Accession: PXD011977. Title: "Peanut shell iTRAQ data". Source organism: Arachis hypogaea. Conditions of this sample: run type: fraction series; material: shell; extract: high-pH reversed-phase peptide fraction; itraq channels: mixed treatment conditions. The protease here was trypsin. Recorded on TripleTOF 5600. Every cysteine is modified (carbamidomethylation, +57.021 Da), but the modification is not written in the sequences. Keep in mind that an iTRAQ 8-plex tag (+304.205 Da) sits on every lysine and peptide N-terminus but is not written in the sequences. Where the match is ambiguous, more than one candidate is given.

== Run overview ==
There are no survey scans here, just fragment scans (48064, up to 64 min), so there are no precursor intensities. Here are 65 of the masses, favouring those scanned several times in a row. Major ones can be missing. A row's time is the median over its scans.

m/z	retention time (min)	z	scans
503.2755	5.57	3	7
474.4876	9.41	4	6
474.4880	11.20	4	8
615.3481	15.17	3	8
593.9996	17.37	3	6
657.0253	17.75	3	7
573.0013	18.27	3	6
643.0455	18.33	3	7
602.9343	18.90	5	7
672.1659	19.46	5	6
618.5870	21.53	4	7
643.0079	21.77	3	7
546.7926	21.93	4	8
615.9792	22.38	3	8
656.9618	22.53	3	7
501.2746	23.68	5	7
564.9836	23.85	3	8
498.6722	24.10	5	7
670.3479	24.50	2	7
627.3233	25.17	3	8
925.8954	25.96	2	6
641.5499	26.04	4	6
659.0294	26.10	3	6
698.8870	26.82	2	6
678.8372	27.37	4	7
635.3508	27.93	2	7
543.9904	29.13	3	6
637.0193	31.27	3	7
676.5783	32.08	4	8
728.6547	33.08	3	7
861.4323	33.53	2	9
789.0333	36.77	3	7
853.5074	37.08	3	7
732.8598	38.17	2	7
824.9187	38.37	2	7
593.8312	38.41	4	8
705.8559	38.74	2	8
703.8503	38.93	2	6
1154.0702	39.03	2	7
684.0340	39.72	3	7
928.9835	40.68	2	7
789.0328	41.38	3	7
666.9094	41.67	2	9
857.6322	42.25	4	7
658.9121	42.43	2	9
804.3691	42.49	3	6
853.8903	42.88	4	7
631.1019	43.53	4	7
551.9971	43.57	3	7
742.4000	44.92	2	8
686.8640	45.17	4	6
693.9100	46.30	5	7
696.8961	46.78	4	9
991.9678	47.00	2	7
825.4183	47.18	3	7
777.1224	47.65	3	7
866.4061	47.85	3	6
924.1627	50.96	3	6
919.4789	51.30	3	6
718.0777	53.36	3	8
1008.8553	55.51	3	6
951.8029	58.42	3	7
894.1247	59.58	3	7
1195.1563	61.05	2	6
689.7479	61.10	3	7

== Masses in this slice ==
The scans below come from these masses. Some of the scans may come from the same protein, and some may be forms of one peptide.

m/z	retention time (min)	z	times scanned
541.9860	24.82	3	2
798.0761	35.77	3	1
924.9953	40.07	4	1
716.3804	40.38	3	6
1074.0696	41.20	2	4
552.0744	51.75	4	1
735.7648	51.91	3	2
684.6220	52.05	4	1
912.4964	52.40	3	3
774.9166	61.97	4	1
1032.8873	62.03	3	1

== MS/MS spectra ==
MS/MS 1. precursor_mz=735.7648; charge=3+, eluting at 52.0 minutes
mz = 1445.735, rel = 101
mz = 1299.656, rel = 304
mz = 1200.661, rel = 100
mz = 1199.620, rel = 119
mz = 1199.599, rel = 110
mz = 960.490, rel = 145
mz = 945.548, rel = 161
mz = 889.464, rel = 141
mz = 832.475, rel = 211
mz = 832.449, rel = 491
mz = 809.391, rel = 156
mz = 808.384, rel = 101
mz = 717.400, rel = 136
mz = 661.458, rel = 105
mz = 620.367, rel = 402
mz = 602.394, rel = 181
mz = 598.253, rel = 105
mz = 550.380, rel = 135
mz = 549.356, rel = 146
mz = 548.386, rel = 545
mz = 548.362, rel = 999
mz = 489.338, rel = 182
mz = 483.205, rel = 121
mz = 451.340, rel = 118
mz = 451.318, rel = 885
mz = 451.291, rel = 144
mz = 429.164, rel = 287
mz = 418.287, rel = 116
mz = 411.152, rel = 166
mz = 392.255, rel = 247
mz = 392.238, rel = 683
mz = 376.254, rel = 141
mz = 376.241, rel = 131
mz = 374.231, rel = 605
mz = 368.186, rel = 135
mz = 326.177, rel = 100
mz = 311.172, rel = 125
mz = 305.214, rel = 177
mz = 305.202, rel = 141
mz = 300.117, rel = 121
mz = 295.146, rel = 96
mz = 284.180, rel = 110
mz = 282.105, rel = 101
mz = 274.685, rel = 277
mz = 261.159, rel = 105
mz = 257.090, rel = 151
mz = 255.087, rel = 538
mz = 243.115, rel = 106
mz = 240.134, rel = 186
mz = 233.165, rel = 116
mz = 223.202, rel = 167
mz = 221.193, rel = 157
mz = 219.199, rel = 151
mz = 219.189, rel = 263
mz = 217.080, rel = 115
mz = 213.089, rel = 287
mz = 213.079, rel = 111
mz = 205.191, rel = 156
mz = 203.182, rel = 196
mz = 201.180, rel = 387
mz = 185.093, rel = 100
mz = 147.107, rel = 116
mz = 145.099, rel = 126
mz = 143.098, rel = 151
Suggested sequence: AIMPDIVNQLANAVK, 0.99
Protein: GDSL esterase/lipase (Ahy_A10g050466, A0A445B9I7)
Peak annotations: [(305.21, "tag ion"), (376.25, "b1"), (451.32, "y1"), (489.34, "b2"), (550.38, "y2"), (620.37, "b3"), (832.45, "b5"), (945.55, "b6")]

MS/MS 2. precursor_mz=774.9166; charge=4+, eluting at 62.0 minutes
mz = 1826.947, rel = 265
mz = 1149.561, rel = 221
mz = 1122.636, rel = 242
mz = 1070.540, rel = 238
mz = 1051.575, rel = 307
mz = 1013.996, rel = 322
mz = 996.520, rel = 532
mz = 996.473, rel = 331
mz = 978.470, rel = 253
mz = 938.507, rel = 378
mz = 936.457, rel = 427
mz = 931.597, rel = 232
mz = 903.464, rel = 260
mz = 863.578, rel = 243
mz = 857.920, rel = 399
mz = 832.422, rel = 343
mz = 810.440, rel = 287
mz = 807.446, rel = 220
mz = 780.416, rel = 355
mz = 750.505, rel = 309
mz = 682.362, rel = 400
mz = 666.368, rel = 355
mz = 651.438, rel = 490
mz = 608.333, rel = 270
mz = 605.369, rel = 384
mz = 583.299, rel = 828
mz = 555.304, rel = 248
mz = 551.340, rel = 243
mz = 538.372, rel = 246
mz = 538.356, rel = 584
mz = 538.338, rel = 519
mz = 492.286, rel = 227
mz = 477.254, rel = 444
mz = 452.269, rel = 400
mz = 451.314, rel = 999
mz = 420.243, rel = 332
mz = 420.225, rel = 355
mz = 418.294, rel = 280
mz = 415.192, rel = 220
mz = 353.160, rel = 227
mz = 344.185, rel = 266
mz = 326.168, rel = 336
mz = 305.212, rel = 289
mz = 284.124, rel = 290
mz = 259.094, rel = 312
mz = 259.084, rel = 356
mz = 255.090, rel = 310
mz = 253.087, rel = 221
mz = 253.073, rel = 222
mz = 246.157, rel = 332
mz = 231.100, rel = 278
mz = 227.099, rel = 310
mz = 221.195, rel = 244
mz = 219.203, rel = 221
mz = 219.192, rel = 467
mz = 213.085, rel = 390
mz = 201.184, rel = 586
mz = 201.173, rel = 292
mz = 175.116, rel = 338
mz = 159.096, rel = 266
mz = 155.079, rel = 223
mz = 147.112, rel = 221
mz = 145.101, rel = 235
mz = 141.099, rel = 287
Suggested sequence: DYVQQLALITELLGSPDESDLGFLR, 0.90
Protein: Mitogen-activated protein kinase (MAPK13, A0A445E4F4)
Peak annotations: [(175.12, "y1"), (305.21, "tag ion"), (420.24, "b1"), (492.29, "y4"), (555.30, "a2"), (583.30, "b2"), (605.37, "y5"), (682.36, "b3"), (807.45, "y7"), (810.44, "b4"), (938.51, "b5"), (1051.58, "b6")]

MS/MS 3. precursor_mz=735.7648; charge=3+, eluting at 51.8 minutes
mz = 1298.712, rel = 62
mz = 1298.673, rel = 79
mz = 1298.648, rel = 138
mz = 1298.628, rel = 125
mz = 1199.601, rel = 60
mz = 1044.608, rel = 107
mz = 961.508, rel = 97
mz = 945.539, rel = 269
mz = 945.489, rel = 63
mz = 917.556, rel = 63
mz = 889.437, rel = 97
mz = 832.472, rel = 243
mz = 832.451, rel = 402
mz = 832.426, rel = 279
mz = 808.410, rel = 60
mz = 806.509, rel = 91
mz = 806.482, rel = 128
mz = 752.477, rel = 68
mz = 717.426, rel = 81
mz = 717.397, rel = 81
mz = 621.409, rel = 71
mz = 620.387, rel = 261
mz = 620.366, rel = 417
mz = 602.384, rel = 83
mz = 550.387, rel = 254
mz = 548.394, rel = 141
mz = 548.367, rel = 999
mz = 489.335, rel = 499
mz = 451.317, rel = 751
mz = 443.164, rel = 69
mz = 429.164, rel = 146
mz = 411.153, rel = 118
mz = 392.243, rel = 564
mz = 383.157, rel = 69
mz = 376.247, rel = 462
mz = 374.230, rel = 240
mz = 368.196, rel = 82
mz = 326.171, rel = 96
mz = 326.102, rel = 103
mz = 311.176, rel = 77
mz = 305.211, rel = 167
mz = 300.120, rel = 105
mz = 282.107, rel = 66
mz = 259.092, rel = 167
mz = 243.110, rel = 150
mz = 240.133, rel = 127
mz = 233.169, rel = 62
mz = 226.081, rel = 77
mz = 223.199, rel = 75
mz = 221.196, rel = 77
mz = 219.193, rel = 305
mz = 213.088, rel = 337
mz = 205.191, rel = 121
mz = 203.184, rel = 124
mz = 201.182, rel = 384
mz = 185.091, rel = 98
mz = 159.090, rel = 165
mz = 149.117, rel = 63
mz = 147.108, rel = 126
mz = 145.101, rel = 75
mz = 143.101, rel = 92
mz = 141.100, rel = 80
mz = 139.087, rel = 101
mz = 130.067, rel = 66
The same precursor as scan 1 and at about the same time. The peaks in common include scan 1's b1, b2, b3, b5, b6, y1 and y2.
Suggested sequence: AIMPDIVNQLANAVK, 0.99
Protein: GDSL esterase/lipase (Ahy_A10g050466, A0A445B9I7)
Peak annotations: [(305.21, "tag ion"), (326.17, "int. PDI"), (376.25, "b1"), (451.32, "y1"), (489.34, "b2"), (550.39, "y2"), (620.37, "b3"), (717.43, "b4"), (806.51, "y5"), (832.45, "b5"), (945.54, "b6"), (1044.61, "b7")]

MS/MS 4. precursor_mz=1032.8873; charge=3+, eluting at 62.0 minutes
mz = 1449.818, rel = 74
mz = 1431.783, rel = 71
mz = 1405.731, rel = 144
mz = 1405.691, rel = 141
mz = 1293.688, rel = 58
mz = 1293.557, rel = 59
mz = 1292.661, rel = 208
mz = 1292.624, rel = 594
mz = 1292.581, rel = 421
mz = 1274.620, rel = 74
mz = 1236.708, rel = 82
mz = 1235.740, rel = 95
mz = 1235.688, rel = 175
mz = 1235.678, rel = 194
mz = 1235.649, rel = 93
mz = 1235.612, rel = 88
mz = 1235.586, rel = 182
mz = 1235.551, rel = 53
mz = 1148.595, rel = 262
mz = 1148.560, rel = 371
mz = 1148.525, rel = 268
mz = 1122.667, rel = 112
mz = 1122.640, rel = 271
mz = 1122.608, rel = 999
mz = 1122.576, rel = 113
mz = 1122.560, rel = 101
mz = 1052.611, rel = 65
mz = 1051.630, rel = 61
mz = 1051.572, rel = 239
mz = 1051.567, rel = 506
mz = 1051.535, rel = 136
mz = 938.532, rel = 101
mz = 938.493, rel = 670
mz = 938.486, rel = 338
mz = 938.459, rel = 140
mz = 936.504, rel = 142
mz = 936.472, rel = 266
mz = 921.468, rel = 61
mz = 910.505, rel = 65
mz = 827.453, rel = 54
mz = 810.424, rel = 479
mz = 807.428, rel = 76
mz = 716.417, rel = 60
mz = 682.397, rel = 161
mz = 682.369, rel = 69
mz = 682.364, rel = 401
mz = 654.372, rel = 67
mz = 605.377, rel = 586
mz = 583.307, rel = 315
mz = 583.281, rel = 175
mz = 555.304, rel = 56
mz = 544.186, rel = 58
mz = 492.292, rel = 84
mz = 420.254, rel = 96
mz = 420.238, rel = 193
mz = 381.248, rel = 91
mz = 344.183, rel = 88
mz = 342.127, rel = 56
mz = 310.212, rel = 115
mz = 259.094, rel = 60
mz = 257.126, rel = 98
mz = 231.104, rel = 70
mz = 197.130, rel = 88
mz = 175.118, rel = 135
The same neutral mass as scan 2, at another charge and at about the same time. The peaks in common include scan 2's b3, b4, b5, b6, y1, y4, y5 and y7.
Suggested sequence: DYVQQLALITELLGSPDESDLGFLR, 0.99
Protein: Mitogen-activated protein kinase (MAPK13, A0A445E4F4)
Peak annotations: [(175.12, "y1"), (257.13, "int. QQ"), (342.13, "int. PDE"), (344.18, "int. ITE"), (420.24, "b1"), (492.29, "y4"), (544.19, "int. PDESD"), (555.30, "a2"), (583.31, "b2"), (605.38, "y5"), (654.37, "a3"), (682.37, "b3"), (807.43, "y7"), (810.42, "b4"), (921.47, "b5-NH3"), (936.47, "y8"), (938.49, "b5"), (1051.57, "b6"), (1122.61, "b7"), (1148.56, "y10"), (1235.59, "y11"), (1235.69, "b8"), (1292.62, "y12"), (1405.69, "y13"), (1449.82, "b10")]

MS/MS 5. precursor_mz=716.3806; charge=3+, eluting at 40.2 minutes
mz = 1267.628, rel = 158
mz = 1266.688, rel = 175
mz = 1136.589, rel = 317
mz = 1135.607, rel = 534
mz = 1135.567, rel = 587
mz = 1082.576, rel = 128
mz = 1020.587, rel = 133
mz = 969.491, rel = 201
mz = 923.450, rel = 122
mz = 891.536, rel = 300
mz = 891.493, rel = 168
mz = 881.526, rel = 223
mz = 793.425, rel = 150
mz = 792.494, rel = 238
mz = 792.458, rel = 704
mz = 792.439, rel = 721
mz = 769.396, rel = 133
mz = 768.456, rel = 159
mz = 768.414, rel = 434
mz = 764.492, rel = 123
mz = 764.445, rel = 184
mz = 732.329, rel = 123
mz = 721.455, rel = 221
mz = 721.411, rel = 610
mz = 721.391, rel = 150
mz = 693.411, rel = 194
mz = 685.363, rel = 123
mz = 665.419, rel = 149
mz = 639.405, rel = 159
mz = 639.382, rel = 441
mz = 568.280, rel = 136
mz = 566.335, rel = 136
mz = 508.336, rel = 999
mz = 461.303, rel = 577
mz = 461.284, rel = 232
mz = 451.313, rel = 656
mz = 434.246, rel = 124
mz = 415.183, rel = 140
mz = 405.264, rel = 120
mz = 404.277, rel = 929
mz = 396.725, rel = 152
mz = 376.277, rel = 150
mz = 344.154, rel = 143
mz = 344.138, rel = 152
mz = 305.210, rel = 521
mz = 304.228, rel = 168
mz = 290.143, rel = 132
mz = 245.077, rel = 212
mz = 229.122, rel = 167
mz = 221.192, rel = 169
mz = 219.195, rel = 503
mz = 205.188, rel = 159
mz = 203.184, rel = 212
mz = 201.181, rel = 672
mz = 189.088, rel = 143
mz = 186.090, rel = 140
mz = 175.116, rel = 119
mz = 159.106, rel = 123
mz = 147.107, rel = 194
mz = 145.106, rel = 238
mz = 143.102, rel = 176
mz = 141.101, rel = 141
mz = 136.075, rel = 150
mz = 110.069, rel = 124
Suggested sequence: VGPYAVEDMIEMGK, 0.99
Protein: Porphobilinogen deaminase, chloroplastic (Ahy_A05g024754, A0A445D6W1)
Peak annotations: [(136.08, "imm Y"), (305.21, "tag ion"), (404.28, "b1"), (415.18, "int. AVED"), (451.31, "y1"), (461.30, "b2"), (508.34, "y2"), (639.38, "y3"), (721.41, "b4"), (768.41, "y4"), (792.46, "b5"), (891.54, "b6"), (1020.59, "b7"), (1135.61, "b8")]

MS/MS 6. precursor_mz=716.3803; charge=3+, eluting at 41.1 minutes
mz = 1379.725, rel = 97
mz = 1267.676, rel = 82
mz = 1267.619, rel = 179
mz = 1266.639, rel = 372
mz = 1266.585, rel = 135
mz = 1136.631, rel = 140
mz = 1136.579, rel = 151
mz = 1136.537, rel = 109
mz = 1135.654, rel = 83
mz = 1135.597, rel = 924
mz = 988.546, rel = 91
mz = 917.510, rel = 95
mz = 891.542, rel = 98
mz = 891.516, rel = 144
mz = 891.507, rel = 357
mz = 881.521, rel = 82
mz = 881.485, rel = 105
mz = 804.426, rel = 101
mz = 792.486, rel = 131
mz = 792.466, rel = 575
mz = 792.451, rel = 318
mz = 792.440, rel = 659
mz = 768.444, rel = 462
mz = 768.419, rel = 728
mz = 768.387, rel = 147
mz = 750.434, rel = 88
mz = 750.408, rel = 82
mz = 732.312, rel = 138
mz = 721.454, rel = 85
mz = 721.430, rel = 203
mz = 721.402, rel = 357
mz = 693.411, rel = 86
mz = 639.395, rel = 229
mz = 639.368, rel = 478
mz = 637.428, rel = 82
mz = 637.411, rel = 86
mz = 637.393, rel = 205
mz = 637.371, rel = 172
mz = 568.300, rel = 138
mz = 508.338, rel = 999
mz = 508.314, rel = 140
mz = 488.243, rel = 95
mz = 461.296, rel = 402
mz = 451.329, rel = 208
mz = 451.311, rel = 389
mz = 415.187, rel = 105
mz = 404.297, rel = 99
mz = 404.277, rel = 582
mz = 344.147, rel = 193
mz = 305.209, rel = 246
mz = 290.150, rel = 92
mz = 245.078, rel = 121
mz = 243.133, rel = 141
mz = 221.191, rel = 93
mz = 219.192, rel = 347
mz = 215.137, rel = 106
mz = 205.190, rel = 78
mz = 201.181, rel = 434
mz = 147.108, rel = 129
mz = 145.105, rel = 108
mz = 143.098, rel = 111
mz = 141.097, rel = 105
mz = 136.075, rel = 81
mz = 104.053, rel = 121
Same precursor as scan 5. The peaks in common include scan 5's b2, b5, b6, b8, y1, y2, y3 and y4.
Suggested sequence: VGPYAVEDMIEMGK, 0.99
Protein: Porphobilinogen deaminase, chloroplastic (Ahy_A05g024754, A0A445D6W1)
Peak annotations: [(104.05, "imm M"), (136.08, "imm Y"), (215.14, "int. IE-CO"), (243.13, "int. IE"), (245.08, "int. ED"), (305.21, "tag ion"), (404.28, "b1"), (451.31, "y1"), (461.30, "b2"), (508.34, "y2"), (639.37, "y3"), (721.43, "b4"), (750.41, "y4-H2O"), (768.42, "y4"), (792.45, "b5"), (881.52, "y5"), (891.52, "b6"), (1135.60, "b8"), (1266.64, "b9"), (1379.73, "b10")]

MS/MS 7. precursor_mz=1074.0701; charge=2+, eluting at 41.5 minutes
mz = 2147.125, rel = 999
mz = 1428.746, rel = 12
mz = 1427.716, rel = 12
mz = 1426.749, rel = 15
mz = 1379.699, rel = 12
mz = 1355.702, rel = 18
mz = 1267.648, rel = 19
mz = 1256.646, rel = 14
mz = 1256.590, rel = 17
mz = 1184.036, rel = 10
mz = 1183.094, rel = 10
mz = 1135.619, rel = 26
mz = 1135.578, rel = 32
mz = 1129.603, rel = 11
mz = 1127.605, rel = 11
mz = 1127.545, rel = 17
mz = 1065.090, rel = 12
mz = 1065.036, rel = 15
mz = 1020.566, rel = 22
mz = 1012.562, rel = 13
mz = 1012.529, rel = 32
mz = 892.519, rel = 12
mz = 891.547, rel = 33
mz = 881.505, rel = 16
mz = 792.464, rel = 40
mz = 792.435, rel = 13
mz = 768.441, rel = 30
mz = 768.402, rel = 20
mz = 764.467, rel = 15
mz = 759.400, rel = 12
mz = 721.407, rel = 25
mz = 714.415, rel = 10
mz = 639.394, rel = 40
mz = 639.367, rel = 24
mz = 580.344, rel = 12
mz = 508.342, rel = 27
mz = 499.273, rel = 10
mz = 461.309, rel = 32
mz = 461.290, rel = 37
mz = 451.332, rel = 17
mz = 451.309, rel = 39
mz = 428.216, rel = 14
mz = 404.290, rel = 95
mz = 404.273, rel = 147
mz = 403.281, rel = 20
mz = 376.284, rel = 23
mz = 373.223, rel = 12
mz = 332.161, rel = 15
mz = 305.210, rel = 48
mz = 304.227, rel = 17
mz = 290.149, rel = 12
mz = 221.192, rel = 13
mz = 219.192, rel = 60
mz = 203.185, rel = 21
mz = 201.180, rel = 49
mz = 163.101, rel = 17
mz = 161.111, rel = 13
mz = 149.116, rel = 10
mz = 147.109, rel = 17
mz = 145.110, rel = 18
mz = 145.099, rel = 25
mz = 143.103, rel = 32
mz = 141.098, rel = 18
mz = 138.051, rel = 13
The same neutral mass as scan 5, in a different charge state. Recurring here: that scan's b2, b4, b5, b7, y1, y2 and y3.
Suggested sequence: VGPYAVEDMIEMGK, 0.90
Protein: Porphobilinogen deaminase, chloroplastic (Ahy_A05g024754, A0A445D6W1)
Peak annotations: [(305.21, "tag ion"), (376.28, "a1"), (451.31, "y1"), (461.31, "b2"), (508.34, "y2"), (639.37, "y3"), (721.41, "b4"), (792.46, "b5"), (881.51, "y5"), (1012.56, "y6"), (1020.57, "b7"), (1135.58, "b8"), (1355.70, "y9"), (1379.70, "b10"), (1426.75, "y10"), (2147.13, "precursor")]

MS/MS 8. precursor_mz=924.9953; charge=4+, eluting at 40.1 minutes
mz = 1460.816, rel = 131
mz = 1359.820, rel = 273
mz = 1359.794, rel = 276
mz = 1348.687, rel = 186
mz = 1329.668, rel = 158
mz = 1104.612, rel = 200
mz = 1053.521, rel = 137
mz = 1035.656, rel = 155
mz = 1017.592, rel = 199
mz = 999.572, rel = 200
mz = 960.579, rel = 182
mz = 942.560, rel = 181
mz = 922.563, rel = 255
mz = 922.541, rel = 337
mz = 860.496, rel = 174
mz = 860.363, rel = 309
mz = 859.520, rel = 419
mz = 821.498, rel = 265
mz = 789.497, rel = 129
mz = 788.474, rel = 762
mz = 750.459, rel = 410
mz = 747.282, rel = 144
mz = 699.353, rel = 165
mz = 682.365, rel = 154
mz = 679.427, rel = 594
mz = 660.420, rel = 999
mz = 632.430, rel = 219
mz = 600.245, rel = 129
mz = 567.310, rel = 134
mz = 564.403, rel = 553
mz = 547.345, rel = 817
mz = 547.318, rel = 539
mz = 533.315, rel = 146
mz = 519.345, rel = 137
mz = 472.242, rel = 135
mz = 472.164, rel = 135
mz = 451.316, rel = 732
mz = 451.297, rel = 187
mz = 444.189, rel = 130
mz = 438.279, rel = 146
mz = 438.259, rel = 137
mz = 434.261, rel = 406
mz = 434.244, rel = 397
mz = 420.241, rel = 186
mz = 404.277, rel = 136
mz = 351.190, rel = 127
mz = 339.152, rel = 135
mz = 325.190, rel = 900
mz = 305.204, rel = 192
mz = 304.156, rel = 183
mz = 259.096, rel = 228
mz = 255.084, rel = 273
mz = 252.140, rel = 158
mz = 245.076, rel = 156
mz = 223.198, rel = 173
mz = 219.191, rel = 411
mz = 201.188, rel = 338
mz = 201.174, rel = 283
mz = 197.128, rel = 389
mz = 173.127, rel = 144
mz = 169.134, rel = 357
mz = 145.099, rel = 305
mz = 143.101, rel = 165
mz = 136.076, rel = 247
Suggested sequence: ELIQATGSSSSLQNSTADEIPVQITAADLK picked at isotope +1, 0.50; or ELIQATGSSSSLQN[Deamidated]STADEIPVQITAADLK, 0.40; or ELIQATGSSSSLQ[Deamidated]NSTADEIPVQITAADLK, 0.10
Protein: AIG1-type G domain-containing protein (Ahy_A02g007260, A0A445EC73)
Peak annotations (first sequence): [(169.13, "int. PV-CO"), (197.13, "int. PV"), (245.08, "int. DE"), (434.26, "b1"), (451.32, "y1"), (519.35, "a2"), (547.35, "b2"), (564.40, "y2"), (632.43, "a3"), (660.42, "b3"), (679.43, "y3"), (750.46, "y4"), (788.47, "b4"), (821.50, "y5"), (859.52, "b5"), (922.54, "y6"), (942.56, "b6-H2O"), (960.58, "b6"), (999.57, "b7-H2O"), (1017.59, "b7"), (1104.61, "b8"), (1348.69, "b11-NH3"), (1359.82, "y10"), (1460.82, "b12-H2O")]

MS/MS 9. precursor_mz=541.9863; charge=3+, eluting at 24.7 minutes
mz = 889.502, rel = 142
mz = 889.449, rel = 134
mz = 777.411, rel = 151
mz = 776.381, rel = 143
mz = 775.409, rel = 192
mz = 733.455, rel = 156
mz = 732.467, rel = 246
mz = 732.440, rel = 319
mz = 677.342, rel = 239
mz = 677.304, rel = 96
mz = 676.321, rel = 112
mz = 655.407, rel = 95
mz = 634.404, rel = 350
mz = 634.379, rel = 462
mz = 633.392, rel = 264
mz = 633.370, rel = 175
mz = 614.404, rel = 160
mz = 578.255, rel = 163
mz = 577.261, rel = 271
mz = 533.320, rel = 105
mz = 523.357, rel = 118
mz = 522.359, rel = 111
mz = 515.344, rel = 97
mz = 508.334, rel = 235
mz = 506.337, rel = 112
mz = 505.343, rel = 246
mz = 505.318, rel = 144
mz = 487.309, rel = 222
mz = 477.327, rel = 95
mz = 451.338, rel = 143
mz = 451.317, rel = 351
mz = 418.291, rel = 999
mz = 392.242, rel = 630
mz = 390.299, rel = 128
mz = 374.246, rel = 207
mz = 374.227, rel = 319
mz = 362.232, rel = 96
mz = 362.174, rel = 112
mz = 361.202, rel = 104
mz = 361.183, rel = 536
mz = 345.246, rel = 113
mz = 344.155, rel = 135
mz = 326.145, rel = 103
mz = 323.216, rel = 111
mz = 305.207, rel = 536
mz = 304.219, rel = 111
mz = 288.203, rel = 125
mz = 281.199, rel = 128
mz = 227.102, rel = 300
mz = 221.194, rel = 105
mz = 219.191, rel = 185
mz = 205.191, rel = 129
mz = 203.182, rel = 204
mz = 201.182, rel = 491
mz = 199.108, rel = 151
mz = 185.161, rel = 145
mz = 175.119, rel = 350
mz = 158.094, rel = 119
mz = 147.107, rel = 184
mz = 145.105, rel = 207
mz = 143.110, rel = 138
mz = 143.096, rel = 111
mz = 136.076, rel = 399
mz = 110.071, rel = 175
Suggested sequence: IPVPEEFGK, 0.65; or none of these, 0.35
Protein: GDSL esterase/lipase (Ahy_A10g050466, A0A445B9I7), if the peptide is right
Peak annotations: [(390.30, "a1"), (418.29, "b1"), (451.32, "y1"), (508.33, "y2"), (515.34, "b2"), (614.40, "b3"), (655.41, "y3")]

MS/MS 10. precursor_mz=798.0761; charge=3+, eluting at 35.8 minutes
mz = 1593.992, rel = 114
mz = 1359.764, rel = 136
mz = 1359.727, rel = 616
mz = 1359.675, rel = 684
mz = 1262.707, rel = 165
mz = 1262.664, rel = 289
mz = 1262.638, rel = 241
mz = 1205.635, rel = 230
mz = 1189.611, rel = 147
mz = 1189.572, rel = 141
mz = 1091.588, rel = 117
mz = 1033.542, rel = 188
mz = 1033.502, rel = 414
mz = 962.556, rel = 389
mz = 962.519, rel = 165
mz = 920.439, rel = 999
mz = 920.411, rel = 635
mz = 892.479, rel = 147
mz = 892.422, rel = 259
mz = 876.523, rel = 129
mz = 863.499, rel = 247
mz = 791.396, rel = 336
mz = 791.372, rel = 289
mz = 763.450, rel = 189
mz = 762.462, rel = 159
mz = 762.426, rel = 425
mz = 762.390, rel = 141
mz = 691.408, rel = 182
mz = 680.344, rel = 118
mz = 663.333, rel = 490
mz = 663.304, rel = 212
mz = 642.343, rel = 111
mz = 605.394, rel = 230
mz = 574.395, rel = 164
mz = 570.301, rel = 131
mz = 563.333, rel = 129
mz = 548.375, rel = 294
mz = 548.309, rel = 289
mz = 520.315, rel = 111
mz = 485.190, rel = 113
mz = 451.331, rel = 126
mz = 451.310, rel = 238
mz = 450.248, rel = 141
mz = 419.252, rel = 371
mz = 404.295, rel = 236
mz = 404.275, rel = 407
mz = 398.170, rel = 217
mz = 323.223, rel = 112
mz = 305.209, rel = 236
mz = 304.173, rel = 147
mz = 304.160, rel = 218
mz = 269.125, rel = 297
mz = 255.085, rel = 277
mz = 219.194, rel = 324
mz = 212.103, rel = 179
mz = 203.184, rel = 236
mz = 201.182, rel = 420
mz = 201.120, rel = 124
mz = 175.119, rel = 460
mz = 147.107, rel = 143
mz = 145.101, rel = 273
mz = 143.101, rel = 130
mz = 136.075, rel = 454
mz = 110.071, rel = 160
Suggested sequence: NEDQEIPGGGESIAQLFQR, 0.99
Protein: Phosphoglycerate mutase-like protein (Ahy_A01g004912, A0A445EXK5)
Peak annotations: [(175.12, "y1"), (212.10, "int. PGG"), (269.13, "int. PGGG"), (398.17, "int. PGGGE"), (419.25, "b1"), (450.25, "y3"), (548.31, "b2"), (563.33, "y4"), (663.33, "b3"), (680.34, "y13 2+"), (762.43, "y6"), (791.37, "b4"), (920.44, "b5"), (962.56, "y8"), (1033.50, "b6"), (1091.59, "y9"), (1205.64, "y11"), (1262.64, "y12"), (1359.73, "y13")]

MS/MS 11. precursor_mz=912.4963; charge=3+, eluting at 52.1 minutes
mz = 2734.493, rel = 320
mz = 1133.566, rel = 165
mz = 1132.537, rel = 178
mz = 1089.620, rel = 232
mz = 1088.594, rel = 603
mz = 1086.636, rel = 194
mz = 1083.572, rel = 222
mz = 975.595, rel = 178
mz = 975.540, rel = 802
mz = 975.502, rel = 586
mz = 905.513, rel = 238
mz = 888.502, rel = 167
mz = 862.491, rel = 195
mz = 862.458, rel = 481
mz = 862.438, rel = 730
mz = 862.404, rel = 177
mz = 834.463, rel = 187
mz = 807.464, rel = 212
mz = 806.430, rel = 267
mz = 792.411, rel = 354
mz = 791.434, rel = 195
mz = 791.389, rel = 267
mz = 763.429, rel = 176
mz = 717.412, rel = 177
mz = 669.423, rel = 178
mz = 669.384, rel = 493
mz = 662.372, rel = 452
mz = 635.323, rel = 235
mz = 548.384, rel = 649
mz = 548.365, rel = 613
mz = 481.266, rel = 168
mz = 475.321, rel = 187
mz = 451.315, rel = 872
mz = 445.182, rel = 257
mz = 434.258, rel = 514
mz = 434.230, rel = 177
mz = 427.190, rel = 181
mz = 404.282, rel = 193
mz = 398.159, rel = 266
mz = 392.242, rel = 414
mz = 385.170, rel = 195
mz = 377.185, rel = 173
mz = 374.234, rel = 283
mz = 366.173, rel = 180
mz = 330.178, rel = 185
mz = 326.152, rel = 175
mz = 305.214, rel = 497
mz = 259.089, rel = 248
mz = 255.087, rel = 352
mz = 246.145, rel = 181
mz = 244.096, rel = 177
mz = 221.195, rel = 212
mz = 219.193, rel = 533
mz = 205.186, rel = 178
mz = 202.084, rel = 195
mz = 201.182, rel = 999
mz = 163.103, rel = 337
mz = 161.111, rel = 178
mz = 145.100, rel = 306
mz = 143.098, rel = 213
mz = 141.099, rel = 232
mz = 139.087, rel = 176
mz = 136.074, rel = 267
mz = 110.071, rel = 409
Suggested sequence: EIDEALLNSEIDIAVHSMK, 0.99
Protein: Porphobilinogen deaminase, chloroplastic (Ahy_A05g024754, A0A445D6W1)
Peak annotations: [(110.07, "imm H"), (434.26, "b1"), (451.32, "y1"), (662.37, "b3"), (669.38, "y3"), (791.39, "b4"), (806.43, "y4"), (862.44, "b5"), (888.50, "y5-NH3"), (905.51, "y5"), (975.54, "b6"), (1088.59, "b7"), (1089.62, "y7")]

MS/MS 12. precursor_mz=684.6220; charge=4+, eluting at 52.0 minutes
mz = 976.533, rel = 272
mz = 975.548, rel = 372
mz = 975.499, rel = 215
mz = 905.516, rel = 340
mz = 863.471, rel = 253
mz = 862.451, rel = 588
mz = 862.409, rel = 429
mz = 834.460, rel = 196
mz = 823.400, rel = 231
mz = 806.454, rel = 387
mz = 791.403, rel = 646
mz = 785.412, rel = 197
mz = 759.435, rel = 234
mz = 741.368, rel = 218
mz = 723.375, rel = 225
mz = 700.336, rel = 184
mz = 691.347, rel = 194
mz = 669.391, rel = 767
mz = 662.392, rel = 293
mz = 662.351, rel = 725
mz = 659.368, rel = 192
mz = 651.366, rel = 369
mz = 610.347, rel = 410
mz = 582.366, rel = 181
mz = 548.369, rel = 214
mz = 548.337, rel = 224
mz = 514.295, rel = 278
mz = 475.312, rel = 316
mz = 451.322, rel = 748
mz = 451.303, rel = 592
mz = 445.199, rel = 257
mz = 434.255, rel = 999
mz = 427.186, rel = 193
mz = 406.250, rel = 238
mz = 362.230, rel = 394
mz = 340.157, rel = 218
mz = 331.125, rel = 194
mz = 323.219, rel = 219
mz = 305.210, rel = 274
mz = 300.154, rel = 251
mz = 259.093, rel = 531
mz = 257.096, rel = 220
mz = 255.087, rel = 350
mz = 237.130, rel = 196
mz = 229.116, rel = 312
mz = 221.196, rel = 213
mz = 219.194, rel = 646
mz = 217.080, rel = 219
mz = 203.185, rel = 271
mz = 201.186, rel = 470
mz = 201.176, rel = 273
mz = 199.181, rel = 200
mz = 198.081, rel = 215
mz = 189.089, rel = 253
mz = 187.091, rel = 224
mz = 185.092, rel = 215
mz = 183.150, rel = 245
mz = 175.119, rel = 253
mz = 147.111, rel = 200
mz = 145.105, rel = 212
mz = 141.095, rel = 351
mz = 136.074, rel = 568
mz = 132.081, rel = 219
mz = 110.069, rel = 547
Same neutral mass as scan 11, in a different charge state and at about the same time. Recurring here: that scan's b1, b4, b5, b6, y1, y3 and y5.
Suggested sequence: EIDEALLNSEIDIAVHSMK, 0.99
Protein: Porphobilinogen deaminase, chloroplastic (Ahy_A05g024754, A0A445D6W1)
Peak annotations: [(110.07, "imm H"), (300.15, "int. DIA"), (331.13, "int. NSE"), (434.26, "b1"), (451.32, "y1"), (582.37, "y2"), (659.37, "y9 2+"), (669.39, "y3"), (791.40, "b4"), (806.45, "y4"), (862.45, "b5"), (905.52, "y5"), (975.55, "b6")]

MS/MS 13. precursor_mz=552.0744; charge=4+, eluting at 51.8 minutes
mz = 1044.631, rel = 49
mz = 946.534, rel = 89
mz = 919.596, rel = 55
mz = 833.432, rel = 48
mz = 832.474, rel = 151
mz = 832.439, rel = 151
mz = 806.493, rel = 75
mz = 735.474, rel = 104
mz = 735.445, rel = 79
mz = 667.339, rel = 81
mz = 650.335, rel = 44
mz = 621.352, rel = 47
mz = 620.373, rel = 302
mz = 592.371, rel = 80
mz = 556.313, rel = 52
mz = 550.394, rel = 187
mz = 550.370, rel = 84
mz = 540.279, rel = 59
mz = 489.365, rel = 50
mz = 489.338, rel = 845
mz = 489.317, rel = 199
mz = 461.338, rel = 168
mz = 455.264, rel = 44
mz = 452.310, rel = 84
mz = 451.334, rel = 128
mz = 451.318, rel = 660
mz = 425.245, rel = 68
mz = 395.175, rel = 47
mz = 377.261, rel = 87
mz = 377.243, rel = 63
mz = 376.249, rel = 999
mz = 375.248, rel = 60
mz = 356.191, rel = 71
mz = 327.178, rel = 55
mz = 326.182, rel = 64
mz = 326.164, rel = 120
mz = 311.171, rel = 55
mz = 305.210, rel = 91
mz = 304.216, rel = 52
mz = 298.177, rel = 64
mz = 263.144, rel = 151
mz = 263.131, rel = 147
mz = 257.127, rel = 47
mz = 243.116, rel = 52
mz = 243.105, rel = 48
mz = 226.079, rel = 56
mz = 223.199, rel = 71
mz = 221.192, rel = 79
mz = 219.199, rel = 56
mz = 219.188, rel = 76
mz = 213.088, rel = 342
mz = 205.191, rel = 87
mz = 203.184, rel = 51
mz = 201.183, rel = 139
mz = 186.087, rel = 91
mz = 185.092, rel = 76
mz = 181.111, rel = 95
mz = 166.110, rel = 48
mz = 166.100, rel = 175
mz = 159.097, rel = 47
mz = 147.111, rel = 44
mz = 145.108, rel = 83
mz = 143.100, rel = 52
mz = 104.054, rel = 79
Same neutral mass as scan 1, at another charge and at about the same time. The peaks in common include scan 1's b1, b2, b3, b5 and y1.
Suggested sequence: AIMPDIVNQLANAVK, 0.99
Protein: GDSL esterase/lipase (Ahy_A10g050466, A0A445B9I7)
Peak annotations: [(104.05, "imm M"), (185.09, "int. PD-CO"), (186.09, "int. AN"), (213.09, "int. PD"), (257.13, "int. ANA"), (356.19, "int. NQL"), (376.25, "b1"), (451.32, "y1"), (455.26, "int. IVNQ"), (461.34, "a2"), (489.34, "b2"), (550.39, "y2"), (592.37, "a3"), (620.37, "b3"), (667.34, "int. PDIVNQ"), (735.47, "y4"), (806.49, "y5"), (832.44, "b5"), (919.60, "y6")]

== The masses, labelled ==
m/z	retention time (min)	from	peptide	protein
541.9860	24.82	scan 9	IPVPEEFGK (uncertain)	GDSL esterase/lipase (A0A445B9I7), if the peptide is right
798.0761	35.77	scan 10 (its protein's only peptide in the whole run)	NEDQEIPGGGESIAQLFQR	Phosphoglycerate mutase-like protein (A0A445EXK5) (rests on one peptide)
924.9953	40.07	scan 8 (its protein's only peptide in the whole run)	ELIQATGSSSSLQNSTADEIPVQITAADLK picked at isotope +1 (uncertain)	AIG1-type G domain-containing protein (A0A445EC73) (rests on one peptide)
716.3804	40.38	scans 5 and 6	VGPYAVEDMIEMGK	Porphobilinogen deaminase, chloroplastic (A0A445D6W1)
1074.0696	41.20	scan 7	VGPYAVEDMIEMGK	Porphobilinogen deaminase, chloroplastic (A0A445D6W1)
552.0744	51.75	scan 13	AIMPDIVNQLANAVK	GDSL esterase/lipase (A0A445B9I7)
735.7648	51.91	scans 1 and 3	AIMPDIVNQLANAVK	GDSL esterase/lipase (A0A445B9I7)
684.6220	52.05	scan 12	EIDEALLNSEIDIAVHSMK	Porphobilinogen deaminase, chloroplastic (A0A445D6W1)
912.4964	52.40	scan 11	EIDEALLNSEIDIAVHSMK	Porphobilinogen deaminase, chloroplastic (A0A445D6W1)
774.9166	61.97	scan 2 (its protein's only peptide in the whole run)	DYVQQLALITELLGSPDESDLGFLR	MAPK13 (rests on one peptide)
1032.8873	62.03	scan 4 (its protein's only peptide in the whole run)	DYVQQLALITELLGSPDESDLGFLR	MAPK13 (rests on one peptide)

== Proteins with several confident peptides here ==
- Scans 5, 6, 7, 11 and 12: 2 peptides of Porphobilinogen deaminase, chloroplastic (Ahy_A05g024754, A0A445D6W1). These scans cover residues 137-155 and 394-407 of its 424 residues.